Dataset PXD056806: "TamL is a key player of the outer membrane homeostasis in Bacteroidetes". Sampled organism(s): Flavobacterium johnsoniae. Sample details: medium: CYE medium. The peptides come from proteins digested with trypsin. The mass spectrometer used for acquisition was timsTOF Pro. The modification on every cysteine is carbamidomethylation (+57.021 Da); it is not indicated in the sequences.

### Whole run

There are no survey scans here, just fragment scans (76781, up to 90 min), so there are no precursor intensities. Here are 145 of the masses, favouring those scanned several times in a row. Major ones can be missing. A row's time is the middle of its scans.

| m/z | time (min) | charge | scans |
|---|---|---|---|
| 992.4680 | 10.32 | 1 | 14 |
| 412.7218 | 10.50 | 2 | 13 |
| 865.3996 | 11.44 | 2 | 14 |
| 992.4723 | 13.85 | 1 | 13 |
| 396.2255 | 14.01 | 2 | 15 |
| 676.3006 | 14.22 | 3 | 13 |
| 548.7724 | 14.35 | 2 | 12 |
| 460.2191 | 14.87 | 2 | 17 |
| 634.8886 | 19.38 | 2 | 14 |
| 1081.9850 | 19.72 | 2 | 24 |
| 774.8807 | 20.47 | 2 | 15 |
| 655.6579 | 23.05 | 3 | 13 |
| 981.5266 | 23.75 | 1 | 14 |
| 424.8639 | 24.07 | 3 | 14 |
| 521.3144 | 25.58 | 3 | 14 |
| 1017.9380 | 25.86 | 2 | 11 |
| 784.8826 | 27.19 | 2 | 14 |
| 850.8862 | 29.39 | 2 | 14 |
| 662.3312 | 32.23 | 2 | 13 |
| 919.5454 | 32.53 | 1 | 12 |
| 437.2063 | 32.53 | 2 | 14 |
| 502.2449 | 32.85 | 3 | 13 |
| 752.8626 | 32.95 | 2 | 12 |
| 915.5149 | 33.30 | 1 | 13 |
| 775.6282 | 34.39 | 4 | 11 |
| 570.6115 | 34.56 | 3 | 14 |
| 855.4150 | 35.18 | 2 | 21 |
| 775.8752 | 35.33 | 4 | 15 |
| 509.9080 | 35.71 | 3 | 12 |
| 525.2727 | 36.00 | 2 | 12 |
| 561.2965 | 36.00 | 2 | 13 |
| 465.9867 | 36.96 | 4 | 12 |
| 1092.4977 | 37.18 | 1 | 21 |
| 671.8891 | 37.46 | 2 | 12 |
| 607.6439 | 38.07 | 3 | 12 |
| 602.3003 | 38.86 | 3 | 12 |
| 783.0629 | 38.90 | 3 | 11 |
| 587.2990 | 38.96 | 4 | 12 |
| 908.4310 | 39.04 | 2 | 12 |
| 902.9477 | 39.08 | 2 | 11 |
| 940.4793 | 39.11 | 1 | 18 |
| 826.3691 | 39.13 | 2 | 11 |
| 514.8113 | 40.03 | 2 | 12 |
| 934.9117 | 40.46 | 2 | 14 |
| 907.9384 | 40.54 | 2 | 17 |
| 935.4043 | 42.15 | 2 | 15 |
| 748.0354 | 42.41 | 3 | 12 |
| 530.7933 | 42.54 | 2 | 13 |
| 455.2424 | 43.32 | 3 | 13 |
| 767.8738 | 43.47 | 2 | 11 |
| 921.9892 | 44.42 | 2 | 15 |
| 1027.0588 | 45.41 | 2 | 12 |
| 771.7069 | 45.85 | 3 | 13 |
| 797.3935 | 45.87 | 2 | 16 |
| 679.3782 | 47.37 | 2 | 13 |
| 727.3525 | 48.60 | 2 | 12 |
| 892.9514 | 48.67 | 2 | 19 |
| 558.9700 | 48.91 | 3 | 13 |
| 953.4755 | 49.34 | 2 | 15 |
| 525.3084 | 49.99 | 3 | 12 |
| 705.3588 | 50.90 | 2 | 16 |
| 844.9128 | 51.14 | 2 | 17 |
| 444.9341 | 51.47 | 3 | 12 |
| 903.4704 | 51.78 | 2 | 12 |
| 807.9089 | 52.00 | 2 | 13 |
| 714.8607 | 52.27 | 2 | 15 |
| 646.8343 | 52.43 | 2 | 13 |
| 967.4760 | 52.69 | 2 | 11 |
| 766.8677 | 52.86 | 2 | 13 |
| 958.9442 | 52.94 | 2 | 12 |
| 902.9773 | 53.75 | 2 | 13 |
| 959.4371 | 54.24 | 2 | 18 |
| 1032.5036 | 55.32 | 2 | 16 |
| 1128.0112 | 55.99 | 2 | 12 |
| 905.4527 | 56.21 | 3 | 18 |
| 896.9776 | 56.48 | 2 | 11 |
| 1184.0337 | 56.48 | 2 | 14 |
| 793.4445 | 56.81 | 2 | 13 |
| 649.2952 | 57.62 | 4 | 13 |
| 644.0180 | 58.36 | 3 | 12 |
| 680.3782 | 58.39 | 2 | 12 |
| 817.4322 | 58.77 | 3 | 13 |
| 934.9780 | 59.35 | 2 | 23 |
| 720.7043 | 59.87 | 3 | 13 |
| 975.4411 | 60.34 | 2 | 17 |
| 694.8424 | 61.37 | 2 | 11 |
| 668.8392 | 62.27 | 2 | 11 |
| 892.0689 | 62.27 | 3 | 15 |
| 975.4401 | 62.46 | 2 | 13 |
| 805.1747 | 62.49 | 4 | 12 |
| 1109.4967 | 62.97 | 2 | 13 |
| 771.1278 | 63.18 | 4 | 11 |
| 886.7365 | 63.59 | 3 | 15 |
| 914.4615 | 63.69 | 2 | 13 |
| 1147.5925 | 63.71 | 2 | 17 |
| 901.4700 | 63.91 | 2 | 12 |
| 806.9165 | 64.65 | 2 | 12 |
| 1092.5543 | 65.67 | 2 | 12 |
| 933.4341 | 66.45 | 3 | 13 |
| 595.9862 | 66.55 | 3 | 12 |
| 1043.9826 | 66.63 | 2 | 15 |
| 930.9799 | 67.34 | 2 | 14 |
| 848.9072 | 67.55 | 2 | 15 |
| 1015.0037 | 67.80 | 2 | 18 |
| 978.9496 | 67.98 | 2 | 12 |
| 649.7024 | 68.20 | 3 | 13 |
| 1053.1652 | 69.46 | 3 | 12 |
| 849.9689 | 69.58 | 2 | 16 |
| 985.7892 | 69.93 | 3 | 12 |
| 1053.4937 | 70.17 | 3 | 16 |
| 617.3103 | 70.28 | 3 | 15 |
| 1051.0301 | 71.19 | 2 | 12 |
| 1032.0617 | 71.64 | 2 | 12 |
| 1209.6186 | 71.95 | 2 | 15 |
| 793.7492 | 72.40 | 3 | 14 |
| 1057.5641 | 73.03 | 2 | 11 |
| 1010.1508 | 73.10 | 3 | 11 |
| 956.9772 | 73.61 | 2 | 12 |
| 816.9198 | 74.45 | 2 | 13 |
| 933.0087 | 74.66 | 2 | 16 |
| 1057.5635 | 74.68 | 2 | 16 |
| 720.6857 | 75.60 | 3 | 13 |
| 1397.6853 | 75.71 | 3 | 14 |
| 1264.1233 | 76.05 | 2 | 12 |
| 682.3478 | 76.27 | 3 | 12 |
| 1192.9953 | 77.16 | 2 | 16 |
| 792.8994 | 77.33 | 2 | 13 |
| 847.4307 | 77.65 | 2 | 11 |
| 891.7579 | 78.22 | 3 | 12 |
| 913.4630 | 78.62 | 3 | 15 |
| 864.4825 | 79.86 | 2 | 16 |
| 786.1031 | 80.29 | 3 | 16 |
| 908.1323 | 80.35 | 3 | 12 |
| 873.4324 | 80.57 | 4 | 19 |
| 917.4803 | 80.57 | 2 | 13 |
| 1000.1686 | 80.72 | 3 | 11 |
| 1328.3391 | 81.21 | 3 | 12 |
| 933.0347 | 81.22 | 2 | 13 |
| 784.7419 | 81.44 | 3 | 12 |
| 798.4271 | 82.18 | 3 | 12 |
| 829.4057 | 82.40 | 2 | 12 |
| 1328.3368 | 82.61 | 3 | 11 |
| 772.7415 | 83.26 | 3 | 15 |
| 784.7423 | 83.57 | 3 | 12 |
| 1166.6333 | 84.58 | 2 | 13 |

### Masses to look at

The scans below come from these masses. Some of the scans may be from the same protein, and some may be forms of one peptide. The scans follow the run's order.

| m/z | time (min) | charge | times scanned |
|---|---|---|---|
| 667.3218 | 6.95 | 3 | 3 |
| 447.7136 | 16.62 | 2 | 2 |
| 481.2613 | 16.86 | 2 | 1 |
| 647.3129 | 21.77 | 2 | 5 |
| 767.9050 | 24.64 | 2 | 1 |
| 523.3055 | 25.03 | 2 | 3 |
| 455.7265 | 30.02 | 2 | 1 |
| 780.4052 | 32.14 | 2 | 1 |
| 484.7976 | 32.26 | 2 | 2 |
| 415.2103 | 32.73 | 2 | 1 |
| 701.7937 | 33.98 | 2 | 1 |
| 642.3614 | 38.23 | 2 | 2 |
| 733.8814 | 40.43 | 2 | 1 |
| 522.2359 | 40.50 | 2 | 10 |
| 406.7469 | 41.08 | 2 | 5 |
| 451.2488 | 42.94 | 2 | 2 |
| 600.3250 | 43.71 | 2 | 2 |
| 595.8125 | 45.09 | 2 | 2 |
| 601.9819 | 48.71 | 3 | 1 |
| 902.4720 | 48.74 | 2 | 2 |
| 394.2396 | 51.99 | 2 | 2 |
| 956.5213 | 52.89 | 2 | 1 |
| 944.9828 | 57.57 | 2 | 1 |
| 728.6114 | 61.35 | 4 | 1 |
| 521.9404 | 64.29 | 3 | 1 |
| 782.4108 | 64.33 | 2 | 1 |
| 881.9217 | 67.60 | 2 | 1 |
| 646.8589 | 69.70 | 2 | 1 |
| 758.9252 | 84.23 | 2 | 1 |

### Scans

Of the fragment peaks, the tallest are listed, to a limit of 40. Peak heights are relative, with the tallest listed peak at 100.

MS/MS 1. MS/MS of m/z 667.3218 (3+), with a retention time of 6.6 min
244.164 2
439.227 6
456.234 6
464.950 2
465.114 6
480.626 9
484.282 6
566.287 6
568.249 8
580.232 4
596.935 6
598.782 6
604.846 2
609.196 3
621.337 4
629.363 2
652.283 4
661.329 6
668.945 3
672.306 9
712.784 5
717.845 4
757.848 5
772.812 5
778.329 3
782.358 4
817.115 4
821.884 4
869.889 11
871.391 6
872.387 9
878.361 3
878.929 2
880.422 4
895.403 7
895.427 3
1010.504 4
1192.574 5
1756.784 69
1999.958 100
Potential peptides:
* VISHETHGEDEHAAKDPK (0.90)
Fragment matches: y2 244.16, y8-H2O++ 439.23, b5 566.29, y11++ 598.78, y6 629.36, precursor-H2O+++ 661.33, y13++ 717.85, y14++ 782.36, b16-H2O++ 869.89, y9 1010.50, b16 1756.78, precursor 1999.96

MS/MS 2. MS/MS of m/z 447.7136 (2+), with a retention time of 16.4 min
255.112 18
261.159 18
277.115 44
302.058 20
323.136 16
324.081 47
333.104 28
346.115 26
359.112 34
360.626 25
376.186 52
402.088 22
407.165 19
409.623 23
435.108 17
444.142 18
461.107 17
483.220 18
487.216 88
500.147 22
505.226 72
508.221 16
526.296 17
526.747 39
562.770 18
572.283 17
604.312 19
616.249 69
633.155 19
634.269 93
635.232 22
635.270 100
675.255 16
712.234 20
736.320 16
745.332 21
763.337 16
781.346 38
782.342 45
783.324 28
Potential peptides: none found

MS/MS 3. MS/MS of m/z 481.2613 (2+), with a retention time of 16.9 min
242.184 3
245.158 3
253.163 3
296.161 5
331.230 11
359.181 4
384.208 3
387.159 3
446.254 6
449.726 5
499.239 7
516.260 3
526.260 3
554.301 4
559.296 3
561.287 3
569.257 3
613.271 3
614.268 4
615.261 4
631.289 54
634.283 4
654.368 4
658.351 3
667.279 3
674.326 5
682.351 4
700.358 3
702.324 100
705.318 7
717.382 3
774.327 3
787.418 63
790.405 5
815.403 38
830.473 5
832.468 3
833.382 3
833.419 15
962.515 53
Potential peptides:
* MLRDDALK (0.99)
Fragment matches: y2-H2O 242.18, y3 331.23, b3-NH3 384.21, int(RDD) 387.16, y4 446.25, b4-NH3 499.24, b4 516.26, y5 561.29, b5-H2O 613.27, b5-NH3 614.27, b5 631.29, a6 674.33, y6-NH3 700.36, b6 702.32, y6 717.38, b7 815.40, y7 830.47

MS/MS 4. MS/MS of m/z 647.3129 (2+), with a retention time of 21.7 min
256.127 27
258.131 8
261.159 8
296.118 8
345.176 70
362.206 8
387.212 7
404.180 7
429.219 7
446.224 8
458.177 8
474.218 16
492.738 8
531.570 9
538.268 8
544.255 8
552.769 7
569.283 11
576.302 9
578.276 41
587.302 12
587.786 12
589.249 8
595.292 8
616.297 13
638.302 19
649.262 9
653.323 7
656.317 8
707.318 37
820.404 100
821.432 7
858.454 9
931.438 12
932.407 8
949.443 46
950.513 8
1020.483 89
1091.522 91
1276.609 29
Potential peptides:
* TTAAELESETGGK (0.99)
Fragment matches: b3-H2O 256.13, b4 345.18, y4 362.21, a5 446.22, b5 474.22, y6 578.28, b6 587.30, y12-H2O++ 587.79, precursor-H2O++ 638.30, y7 707.32, y8 820.40, y9-H2O 931.44, y9 949.44, y10 1020.48, y11 1091.52

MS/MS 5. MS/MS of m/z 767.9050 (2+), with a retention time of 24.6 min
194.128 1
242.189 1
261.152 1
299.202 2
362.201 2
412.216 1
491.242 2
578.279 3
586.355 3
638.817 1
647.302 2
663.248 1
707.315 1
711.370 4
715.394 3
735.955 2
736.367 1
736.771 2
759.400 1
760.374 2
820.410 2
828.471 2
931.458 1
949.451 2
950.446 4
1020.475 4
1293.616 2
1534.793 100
Relative to scan 4, this peptide measures about 241.18 Da heavier. Recurring here: scan 4's y4, y6, y7, y8, y9 and y10. Moved by the same mass: scan 4's b4 to 586.36 (b6 here), b5 to 715.39 (b7 here), b6 to 828.47 (b8 here).
Potential peptides:
* LKTTAAELESETGGK (0.99)
Fragment matches: b2 242.19, y3 261.15, y4 362.20, y5 491.24, y6 578.28, b6 586.36, y13++ 647.30, y7 707.32, y14++ 711.37, b7 715.39, precursor-NH3++ 759.40, y8 820.41, b8 828.47, y9 949.45, y10 1020.48, y13 1293.62, precursor 1534.79

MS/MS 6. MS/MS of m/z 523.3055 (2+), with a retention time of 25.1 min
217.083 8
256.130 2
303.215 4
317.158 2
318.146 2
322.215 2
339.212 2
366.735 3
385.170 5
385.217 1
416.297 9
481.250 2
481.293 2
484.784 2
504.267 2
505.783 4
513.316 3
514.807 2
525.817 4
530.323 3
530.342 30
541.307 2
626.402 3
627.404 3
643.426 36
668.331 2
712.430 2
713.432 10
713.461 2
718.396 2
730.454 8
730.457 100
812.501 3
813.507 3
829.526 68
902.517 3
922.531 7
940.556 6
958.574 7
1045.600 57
Potential peptides:
* SEVSLNIKR (0.99)
Fragment matches: b2 217.08, y2 303.22, y5++ 322.22, b4-H2O 385.17, y3 416.30, y4-NH3 513.32, y4 530.34, y5-NH3 626.40, y5 643.43, y6-NH3 713.43, y6 730.46, y7-NH3 812.50, y7 829.53, y8-H2O 940.56, y8 958.57, precursor 1045.60

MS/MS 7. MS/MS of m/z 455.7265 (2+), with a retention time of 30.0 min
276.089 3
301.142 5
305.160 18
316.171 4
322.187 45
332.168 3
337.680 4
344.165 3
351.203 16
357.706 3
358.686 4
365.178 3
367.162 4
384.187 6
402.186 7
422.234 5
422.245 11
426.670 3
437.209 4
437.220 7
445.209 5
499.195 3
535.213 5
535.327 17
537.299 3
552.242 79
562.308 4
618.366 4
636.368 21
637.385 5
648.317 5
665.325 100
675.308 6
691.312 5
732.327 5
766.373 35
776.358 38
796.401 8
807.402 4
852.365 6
Potential peptides:
* NCTLAFGK (0.90)
Fragment matches: y3 351.20, y4 422.23, y5 535.33, y6-H2O 618.37, y6 636.37, y7 796.40

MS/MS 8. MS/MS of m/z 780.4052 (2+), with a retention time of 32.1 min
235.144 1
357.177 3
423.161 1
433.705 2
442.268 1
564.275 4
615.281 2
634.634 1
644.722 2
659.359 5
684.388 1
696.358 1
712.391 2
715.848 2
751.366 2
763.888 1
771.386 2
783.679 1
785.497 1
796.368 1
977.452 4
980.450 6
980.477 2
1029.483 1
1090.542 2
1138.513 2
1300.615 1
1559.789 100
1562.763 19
Potential peptides:
* NELLLEKDETAER (0.90)
Fragment matches: b3 357.18, a6 684.39, b6 712.39, precursor-H2O++ 771.39, y8 977.45, y9 1090.54, precursor 1559.79

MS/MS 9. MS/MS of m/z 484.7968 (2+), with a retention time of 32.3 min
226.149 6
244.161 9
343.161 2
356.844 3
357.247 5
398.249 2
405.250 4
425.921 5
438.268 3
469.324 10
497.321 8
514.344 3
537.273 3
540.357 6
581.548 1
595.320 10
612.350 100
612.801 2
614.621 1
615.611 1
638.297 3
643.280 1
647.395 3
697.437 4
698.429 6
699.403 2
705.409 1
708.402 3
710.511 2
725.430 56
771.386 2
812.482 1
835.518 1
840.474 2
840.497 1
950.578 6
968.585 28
Potential peptides:
* RIAGVDIPK (0.99)
Fragment matches: y2 244.16, int(AGVD) 343.16, y3 357.25, b4 398.25, a5 469.32, b5 497.32, b6-NH3 595.32, b6 612.35, a7 697.44, y7 699.40, b7-NH3 708.40, b7 725.43, y8 812.48, precursor 968.59

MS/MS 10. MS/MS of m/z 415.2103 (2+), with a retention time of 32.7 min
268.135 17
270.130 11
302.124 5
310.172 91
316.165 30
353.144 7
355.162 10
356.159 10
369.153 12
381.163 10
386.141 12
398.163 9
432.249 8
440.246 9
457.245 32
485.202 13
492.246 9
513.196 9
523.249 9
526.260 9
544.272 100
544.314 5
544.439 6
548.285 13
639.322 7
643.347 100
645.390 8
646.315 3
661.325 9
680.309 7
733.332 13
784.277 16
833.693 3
Potential peptides:
* DAVSFYK (0.95)
Fragment matches: y2 310.17, b4-H2O 355.16, y3 457.25, y4-H2O 526.26, y4 544.27, y5 643.35

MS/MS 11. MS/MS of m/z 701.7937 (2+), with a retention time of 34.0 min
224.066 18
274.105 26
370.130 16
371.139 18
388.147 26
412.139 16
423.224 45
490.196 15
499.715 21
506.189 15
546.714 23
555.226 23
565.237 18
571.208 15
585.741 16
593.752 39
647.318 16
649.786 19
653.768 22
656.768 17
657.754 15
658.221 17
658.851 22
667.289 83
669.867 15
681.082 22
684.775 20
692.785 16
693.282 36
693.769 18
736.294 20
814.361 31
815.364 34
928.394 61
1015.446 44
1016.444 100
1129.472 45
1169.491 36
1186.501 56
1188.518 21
Potential peptides:
* SEGNSNFDEFEK (0.99)
Fragment matches: b3 274.11, b4-H2O 370.13, b4 388.15, y3 423.22, y8-NH3++ 499.72, int(NFDE) 506.19, y9++ 565.24, b6-H2O 571.21, y10++ 593.75, y5 667.29, precursor-H2O++ 692.79, precursor-NH3++ 693.28, b7 736.29, y6 814.36, y7 928.39, y8 1015.45, y9 1129.47, y10-NH3 1169.49, y10 1186.50

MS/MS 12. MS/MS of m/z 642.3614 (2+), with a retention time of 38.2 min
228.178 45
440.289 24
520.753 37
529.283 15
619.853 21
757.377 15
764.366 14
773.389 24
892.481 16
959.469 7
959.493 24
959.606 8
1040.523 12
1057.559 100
Potential peptides:
* ILVNANHEVFK (0.90)
Fragment matches: b4 440.29, y9-NH3++ 520.75, y9++ 529.28, y6 773.39, y9-NH3 1040.52, y9 1057.56

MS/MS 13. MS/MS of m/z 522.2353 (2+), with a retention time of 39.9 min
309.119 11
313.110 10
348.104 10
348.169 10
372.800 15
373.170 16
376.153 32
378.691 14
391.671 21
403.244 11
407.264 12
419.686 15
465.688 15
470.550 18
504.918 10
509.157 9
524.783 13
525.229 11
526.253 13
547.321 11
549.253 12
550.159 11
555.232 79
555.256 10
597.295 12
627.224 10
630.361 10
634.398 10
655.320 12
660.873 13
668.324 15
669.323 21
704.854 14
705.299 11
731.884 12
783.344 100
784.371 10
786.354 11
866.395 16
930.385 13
Potential peptides:
* LM(ox)DIGCYR (0.99)
Fragment matches: b3 376.15, y7++ 465.69, y4 555.23, y5 668.32, y6 783.34, y7 930.39

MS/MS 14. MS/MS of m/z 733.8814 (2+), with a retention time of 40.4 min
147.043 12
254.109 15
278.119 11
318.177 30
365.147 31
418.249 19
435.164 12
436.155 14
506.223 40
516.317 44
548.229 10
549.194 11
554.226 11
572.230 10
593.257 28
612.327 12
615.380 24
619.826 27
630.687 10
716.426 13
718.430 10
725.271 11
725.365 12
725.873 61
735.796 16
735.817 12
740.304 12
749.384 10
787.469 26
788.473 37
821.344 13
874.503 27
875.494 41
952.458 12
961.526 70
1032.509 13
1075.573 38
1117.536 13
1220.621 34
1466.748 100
Potential peptides:
* LDYNSSATVVVGNK (0.99)
Fragment matches: y3 318.18, int(YNS) 365.15, b4 506.22, y5 516.32, b5 593.26, y6 615.38, y12++ 619.83, y7 716.43, precursor-NH3++ 725.37, y8 787.47, y9 874.50, y10 961.53, b10-H2O 1032.51, y11 1075.57, y12-H2O 1220.62, precursor 1466.75

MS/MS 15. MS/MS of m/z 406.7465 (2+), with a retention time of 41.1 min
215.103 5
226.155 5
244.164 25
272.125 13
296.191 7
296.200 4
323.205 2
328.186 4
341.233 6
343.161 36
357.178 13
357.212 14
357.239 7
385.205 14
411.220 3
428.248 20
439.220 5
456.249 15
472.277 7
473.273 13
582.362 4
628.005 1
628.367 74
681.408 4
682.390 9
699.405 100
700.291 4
Relative to scan 9, this peptide measures about 156.10 Da lighter. Shared peaks include that scan's y2 and y7. Shifted by that mass: that scan's b6 to 456.25 (b5 here).
Potential peptides:
* IAGVDIPK (0.99)
Fragment matches: int(VD) 215.10, y2-H2O 226.16, y2 244.16, int(GVD) 272.13, b4-H2O 323.21, int(VDI) 328.19, int(AGVD) 343.16, a5 428.25, b5 456.25, y4 472.28, y6 628.37, y7 699.41

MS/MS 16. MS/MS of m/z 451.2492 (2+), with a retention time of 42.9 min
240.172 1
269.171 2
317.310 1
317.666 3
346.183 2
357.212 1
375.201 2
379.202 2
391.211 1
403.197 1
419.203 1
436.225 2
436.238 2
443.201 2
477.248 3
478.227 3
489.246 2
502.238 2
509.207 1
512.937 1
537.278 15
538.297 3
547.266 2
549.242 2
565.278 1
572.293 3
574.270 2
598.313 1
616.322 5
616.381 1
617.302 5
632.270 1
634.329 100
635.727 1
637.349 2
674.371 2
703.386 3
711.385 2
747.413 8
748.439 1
Potential peptides:
* GPIPTGFGR (0.99)
Fragment matches: a3 240.17, y6++ 317.67, y3 379.20, int(PTGF) 403.20, y4-NH3 419.20, y4 436.23, y5 537.28, y6-H2O 616.32, y6-NH3 617.30, y6 634.33, y7 747.41

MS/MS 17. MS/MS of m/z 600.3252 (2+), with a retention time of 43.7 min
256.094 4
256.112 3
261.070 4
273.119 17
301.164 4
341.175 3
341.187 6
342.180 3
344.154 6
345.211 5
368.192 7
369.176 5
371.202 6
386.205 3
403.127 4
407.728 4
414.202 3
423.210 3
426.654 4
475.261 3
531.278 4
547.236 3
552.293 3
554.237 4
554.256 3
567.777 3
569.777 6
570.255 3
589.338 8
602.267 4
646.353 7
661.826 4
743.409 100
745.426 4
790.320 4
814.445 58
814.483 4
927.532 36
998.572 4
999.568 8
Potential peptides:
* SNAIAPGPFPTK (0.99)
Fragment matches: b3-NH3 256.09, b3 273.12, int(PFP) 342.18, y3 345.21, b4-H2O 368.19, b4-NH3 369.18, b4 386.21, y8++ 407.73, y4-NH3 475.26, y5 589.34, y6 646.35, y7 743.41, y8 814.45, y9 927.53, y10 998.57

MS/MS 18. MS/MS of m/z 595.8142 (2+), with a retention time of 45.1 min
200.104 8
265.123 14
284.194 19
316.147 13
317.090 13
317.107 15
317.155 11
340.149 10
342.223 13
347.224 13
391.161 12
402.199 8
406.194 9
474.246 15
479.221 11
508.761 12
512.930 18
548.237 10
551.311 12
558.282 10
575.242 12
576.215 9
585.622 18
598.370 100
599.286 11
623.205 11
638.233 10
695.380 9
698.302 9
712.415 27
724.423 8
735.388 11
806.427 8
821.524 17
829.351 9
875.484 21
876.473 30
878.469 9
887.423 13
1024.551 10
Potential peptides:
* SDLYNPNIVR (0.90)
Fragment matches: b3 316.15, b4 479.22, b5-H2O 575.24, y5 598.37, y6-NH3 695.38, y6 712.42, y7 875.48

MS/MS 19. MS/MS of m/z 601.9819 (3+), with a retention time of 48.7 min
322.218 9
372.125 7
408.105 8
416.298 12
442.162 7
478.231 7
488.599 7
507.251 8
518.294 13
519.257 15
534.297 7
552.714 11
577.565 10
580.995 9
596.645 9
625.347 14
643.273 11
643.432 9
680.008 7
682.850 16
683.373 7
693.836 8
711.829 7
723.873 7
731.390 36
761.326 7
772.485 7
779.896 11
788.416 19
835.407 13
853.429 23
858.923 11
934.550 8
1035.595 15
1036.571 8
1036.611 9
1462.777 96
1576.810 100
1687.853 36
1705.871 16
Potential peptides:
* VENPDDVTYQNIIKR (0.99)
Fragment matches: y5++ 322.22, y3 416.30, y8++ 518.29, int(YQNI) 519.26, y10++ 625.35, y5 643.43, y11++ 682.85, y12++ 731.39, y13-NH3++ 779.90, y13++ 788.42, y7 934.55, y8 1035.60, y14-NH3 1687.85

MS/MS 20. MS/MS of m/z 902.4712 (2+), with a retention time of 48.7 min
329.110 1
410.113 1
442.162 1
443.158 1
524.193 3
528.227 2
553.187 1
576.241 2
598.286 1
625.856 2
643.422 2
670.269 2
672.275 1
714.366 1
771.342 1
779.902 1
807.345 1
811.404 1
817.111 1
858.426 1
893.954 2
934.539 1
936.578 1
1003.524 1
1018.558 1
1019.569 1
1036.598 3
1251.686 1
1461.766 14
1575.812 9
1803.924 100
Potential peptides:
* VENPDDVTYQNIIKR (0.90)
Fragment matches: int(PDDVT) 528.23, y5 643.42, b6 670.27, y13-NH3++ 779.90, precursor-NH3++ 893.95, y7 934.54, y8-NH3 1018.56, y8-NH3 iso1 1019.57, y12 1461.77, y13 1575.81, precursor 1803.92

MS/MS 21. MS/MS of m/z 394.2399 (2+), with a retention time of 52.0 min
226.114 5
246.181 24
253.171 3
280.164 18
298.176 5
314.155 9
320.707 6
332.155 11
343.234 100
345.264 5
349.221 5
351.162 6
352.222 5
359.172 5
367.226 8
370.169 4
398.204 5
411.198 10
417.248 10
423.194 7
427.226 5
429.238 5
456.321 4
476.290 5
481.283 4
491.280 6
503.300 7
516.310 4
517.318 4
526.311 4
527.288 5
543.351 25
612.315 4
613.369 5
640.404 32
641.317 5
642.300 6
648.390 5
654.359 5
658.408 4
Potential peptides:
* FPSIPVK (0.99)
Fragment matches: y2 246.18, int(PSI-H2O) 280.16, int(PSI) 298.18, b3-H2O 314.16, y6++ 320.71, b3 332.16, y3 343.23, b4-H2O 427.23, y4 456.32, y5 543.35, y6 640.40

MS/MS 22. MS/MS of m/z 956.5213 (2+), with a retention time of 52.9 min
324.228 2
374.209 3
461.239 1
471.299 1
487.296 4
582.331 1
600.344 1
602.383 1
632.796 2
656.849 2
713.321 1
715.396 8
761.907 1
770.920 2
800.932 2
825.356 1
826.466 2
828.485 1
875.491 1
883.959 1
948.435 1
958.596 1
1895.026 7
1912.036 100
Potential peptides: no reliable match

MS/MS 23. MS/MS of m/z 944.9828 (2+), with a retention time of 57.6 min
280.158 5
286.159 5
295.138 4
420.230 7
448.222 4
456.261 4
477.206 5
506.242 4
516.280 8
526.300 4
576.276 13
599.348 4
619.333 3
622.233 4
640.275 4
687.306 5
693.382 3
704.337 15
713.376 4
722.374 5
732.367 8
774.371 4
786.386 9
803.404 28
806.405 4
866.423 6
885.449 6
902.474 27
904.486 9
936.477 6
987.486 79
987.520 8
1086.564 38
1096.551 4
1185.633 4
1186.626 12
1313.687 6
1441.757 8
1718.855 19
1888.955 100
Potential peptides:
* VANYQQVVPSTWNASPK (0.99)
Fragment matches: b4 448.22, y5 516.28, b5 576.28, b6-NH3 687.31, b6 704.34, b7-NH3 786.39, b7 803.40, b8-NH3 885.45, b8 902.47, precursor-NH3++ 936.48, y9 987.49, b10 1086.56, y11 1185.63, y12 1313.69, y13 1441.76, y15 1718.86, precursor 1888.96

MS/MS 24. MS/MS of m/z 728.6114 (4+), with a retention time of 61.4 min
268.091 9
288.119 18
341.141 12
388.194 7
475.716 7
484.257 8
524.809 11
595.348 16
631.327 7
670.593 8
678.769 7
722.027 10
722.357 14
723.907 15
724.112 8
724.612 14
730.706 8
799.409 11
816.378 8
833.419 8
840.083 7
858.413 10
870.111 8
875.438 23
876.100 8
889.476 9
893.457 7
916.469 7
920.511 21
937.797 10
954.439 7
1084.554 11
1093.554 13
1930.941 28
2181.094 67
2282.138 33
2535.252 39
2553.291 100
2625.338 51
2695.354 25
Potential peptides:
* TDAAGTINFDEHGHPSNVKPLDFSITK (0.90)
Fragment matches: b3 288.12, b4-H2O 341.14, y9++ 524.81, y5 595.35, precursor-H2O++++ 724.11, y24+++ 875.44, y8 920.51, y19++ 1084.55, y20 2282.14, y23-H2O 2535.25, y23 2553.29, y25 2695.35

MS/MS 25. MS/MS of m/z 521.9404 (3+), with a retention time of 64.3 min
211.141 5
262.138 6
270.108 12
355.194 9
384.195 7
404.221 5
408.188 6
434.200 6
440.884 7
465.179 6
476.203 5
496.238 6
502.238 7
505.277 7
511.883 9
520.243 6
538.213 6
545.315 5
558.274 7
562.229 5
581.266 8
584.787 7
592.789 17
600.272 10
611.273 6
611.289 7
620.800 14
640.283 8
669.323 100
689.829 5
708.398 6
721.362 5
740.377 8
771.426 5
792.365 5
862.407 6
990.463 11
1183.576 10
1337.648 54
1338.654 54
Potential peptides:
* LLPGDLSEKFDMAK (0.90)
Fragment matches: int(PGD) 270.11, int(FDMA) 465.18, int(EKFD) 520.24, y5 611.29, y11++ 620.80, y12++ 669.32, y10 1183.58, y12 1337.65, y12 iso1 1338.65

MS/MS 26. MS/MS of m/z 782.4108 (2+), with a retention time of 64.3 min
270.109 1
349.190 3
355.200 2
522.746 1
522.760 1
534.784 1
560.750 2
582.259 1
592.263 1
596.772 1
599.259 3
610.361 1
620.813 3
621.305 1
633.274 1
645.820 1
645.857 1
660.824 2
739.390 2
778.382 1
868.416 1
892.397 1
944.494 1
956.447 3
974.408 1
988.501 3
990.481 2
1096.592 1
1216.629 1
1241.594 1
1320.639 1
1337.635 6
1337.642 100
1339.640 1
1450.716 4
Potential peptides:
* LLPGDLSEKFDMAK (0.90)
Fragment matches: int(PGD) 270.11, y3 349.19, y9++ 534.78, y6 739.39, y7 868.42, y12-NH3 1320.64, y12 1337.64, y13 1450.72

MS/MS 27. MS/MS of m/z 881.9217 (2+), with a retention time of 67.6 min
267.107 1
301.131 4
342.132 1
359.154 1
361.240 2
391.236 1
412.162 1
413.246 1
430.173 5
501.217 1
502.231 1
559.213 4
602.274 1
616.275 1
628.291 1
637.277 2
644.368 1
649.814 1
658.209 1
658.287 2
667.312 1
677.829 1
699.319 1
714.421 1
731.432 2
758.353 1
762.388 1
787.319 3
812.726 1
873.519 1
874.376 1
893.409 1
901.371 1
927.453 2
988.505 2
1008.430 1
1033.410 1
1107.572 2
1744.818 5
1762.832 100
Potential peptides:
* HYEEVENMLQETLK (0.99)
Fragment matches: b2 301.13, y3 361.24, b3-H2O 412.16, b3 430.17, b4 559.21, b10++ 637.28, b5 658.29, y6 731.43, b6 787.32, b7 901.37, precursor 1762.83

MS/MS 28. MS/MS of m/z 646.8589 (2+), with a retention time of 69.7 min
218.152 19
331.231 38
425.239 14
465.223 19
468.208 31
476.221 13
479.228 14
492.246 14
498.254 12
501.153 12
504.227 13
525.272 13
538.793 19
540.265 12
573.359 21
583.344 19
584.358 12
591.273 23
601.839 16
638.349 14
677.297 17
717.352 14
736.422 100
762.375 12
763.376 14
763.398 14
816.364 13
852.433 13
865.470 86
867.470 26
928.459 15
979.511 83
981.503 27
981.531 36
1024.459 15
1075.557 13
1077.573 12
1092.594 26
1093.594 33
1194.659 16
Potential peptides:
* VTLNEYLEIAK (0.99)
Fragment matches: y2 218.15, y3 331.23, b5-NH3 540.27, y5 573.36, precursor-NH3++ 638.35, y6 736.42, y7 865.47, y8 979.51, b9 1075.56, y9 1092.59, y9 iso1 1093.59

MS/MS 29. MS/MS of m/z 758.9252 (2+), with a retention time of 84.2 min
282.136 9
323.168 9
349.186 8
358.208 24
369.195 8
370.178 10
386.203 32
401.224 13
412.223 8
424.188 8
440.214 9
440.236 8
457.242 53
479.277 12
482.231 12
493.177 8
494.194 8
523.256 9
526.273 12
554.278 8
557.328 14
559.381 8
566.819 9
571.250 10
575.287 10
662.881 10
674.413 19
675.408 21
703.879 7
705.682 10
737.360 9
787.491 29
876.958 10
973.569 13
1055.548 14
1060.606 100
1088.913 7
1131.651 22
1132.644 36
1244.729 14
Potential peptides:
* GTNLASWLDSVLLK (0.99)
Fragment matches: a4 358.21, b4 386.20, b5-NH3 440.21, b5 457.24, y10-H2O++ 557.33, y5 559.38, y6 674.41, y7 787.49, y8 973.57, y9 1060.61, y10 1131.65, y11 1244.73

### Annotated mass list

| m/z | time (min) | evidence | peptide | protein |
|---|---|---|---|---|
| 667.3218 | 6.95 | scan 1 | VISHETHGEDEHAAKDPK | atpB |
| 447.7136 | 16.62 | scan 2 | unlabelled | - |
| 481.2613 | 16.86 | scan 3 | MLRDDALK | NAD(P)-dependent dehydrogenase, short-chain alcohol dehydrogenase family (A0A1M5JR49) |
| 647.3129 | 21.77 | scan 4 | TTAAELESETGGK | NAD(P)-dependent dehydrogenase, short-chain alcohol dehydrogenase family (A0A1M5JR49) |
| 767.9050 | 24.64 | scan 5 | LKTTAAELESETGGK | NAD(P)-dependent dehydrogenase, short-chain alcohol dehydrogenase family (A0A1M5JR49) |
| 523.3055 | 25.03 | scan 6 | SEVSLNIKR | rpsM |
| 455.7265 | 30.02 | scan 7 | NCTLAFGK | NAD(P)-dependent dehydrogenase, short-chain alcohol dehydrogenase family (A0A1M5JR49) |
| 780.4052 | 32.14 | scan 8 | NELLLEKDETAER | Cyclic nucleotide-binding protein (A5FEX7) |
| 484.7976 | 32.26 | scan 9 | RIAGVDIPK | rpsM |
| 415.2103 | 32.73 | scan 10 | DAVSFYK | rpsM |
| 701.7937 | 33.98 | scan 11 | SEGNSNFDEFEK | Uncharacterized protein (A0A1M6R1M9) |
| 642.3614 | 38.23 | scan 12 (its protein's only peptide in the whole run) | ILVNANHEVFK | 3-hydroxyacyl-[acyl-carrier-protein] dehydratase (A0A1M6PY01) (rests on one peptide) |
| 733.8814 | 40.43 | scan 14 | LDYNSSATVVVGNK | Peptidase family M1 possible nickel uptake system protein (A5FHK8) |
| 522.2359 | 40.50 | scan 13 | LM(ox)DIGCYR | rpsM |
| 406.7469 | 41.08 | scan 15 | IAGVDIPK | rpsM |
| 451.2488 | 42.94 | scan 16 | GPIPTGFGR | atpB |
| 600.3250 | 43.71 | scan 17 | SNAIAPGPFPTK | NAD(P)-dependent dehydrogenase, short-chain alcohol dehydrogenase family (A0A1M5JR49) |
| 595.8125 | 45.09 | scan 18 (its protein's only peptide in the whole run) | SDLYNPNIVR | RNA methyltransferase, TrmH family (A0A1M5PTA8) (rests on one peptide) |
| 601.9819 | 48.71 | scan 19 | VENPDDVTYQNIIKR | HAD-superfamily hydrolase, subfamily IA, variant 3 (A5FN28) |
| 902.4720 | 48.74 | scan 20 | VENPDDVTYQNIIKR | HAD-superfamily hydrolase, subfamily IA, variant 3 (A5FN28) |
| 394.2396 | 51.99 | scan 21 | FPSIPVK | NusB antitermination factor (A0A1M5PV24) |
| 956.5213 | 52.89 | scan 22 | unlabelled | - |
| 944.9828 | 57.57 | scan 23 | VANYQQVVPSTWNASPK | Nickel-dependent hydrogenase, large subunit (A5FD05) |
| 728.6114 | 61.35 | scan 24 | TDAAGTINFDEHGHPSNVKPLDFSITK | atpB |
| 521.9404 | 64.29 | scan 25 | LLPGDLSEKFDMAK | NAD(P)-dependent dehydrogenase, short-chain alcohol dehydrogenase family (A0A1M5JR49) |
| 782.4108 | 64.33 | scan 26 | LLPGDLSEKFDMAK | NAD(P)-dependent dehydrogenase, short-chain alcohol dehydrogenase family (A0A1M5JR49) |
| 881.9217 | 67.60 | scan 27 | HYEEVENMLQETLK | NAD(P)-dependent dehydrogenase, short-chain alcohol dehydrogenase family (A0A1M5JR49) |
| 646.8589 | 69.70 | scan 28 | VTLNEYLEIAK | NusB antitermination factor (A0A1M5PV24) |
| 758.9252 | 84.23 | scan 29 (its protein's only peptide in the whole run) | GTNLASWLDSVLLK | DUF5009 domain-containing protein (A5F9Z5) (rests on one peptide) |

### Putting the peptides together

- Scans 1, 16 and 24: 3 peptides of ATP synthase subunit a (atpB, A5FL30). These scans cover residues 44-61, 135-161 and 187-195 of its 391 residues.
- Scans 3, 4, 5, 7, 17, 25, 26 and 27: 7 peptides of NAD(P)-dependent dehydrogenase, short-chain alcohol dehydrogenase family (SAMN05444388_102648, A0A1M5JR49). These scans cover residues 7-14, 52-66, 76-89, 130-137, 192-203 and 209-222 of its 293 residues.
- Scans 6, 9, 10, 13 and 15: 5 peptides of Small ribosomal subunit protein uS13 (rpsM, A5FN18). These scans cover residues 3-11, 58-64 and 71-87 of its 124 residues.
- Scans 21 and 28: 2 peptides of NusB antitermination factor (SAMN05444388_10659, A0A1M5PV24). These scans cover residues 261-278 of its 314 residues.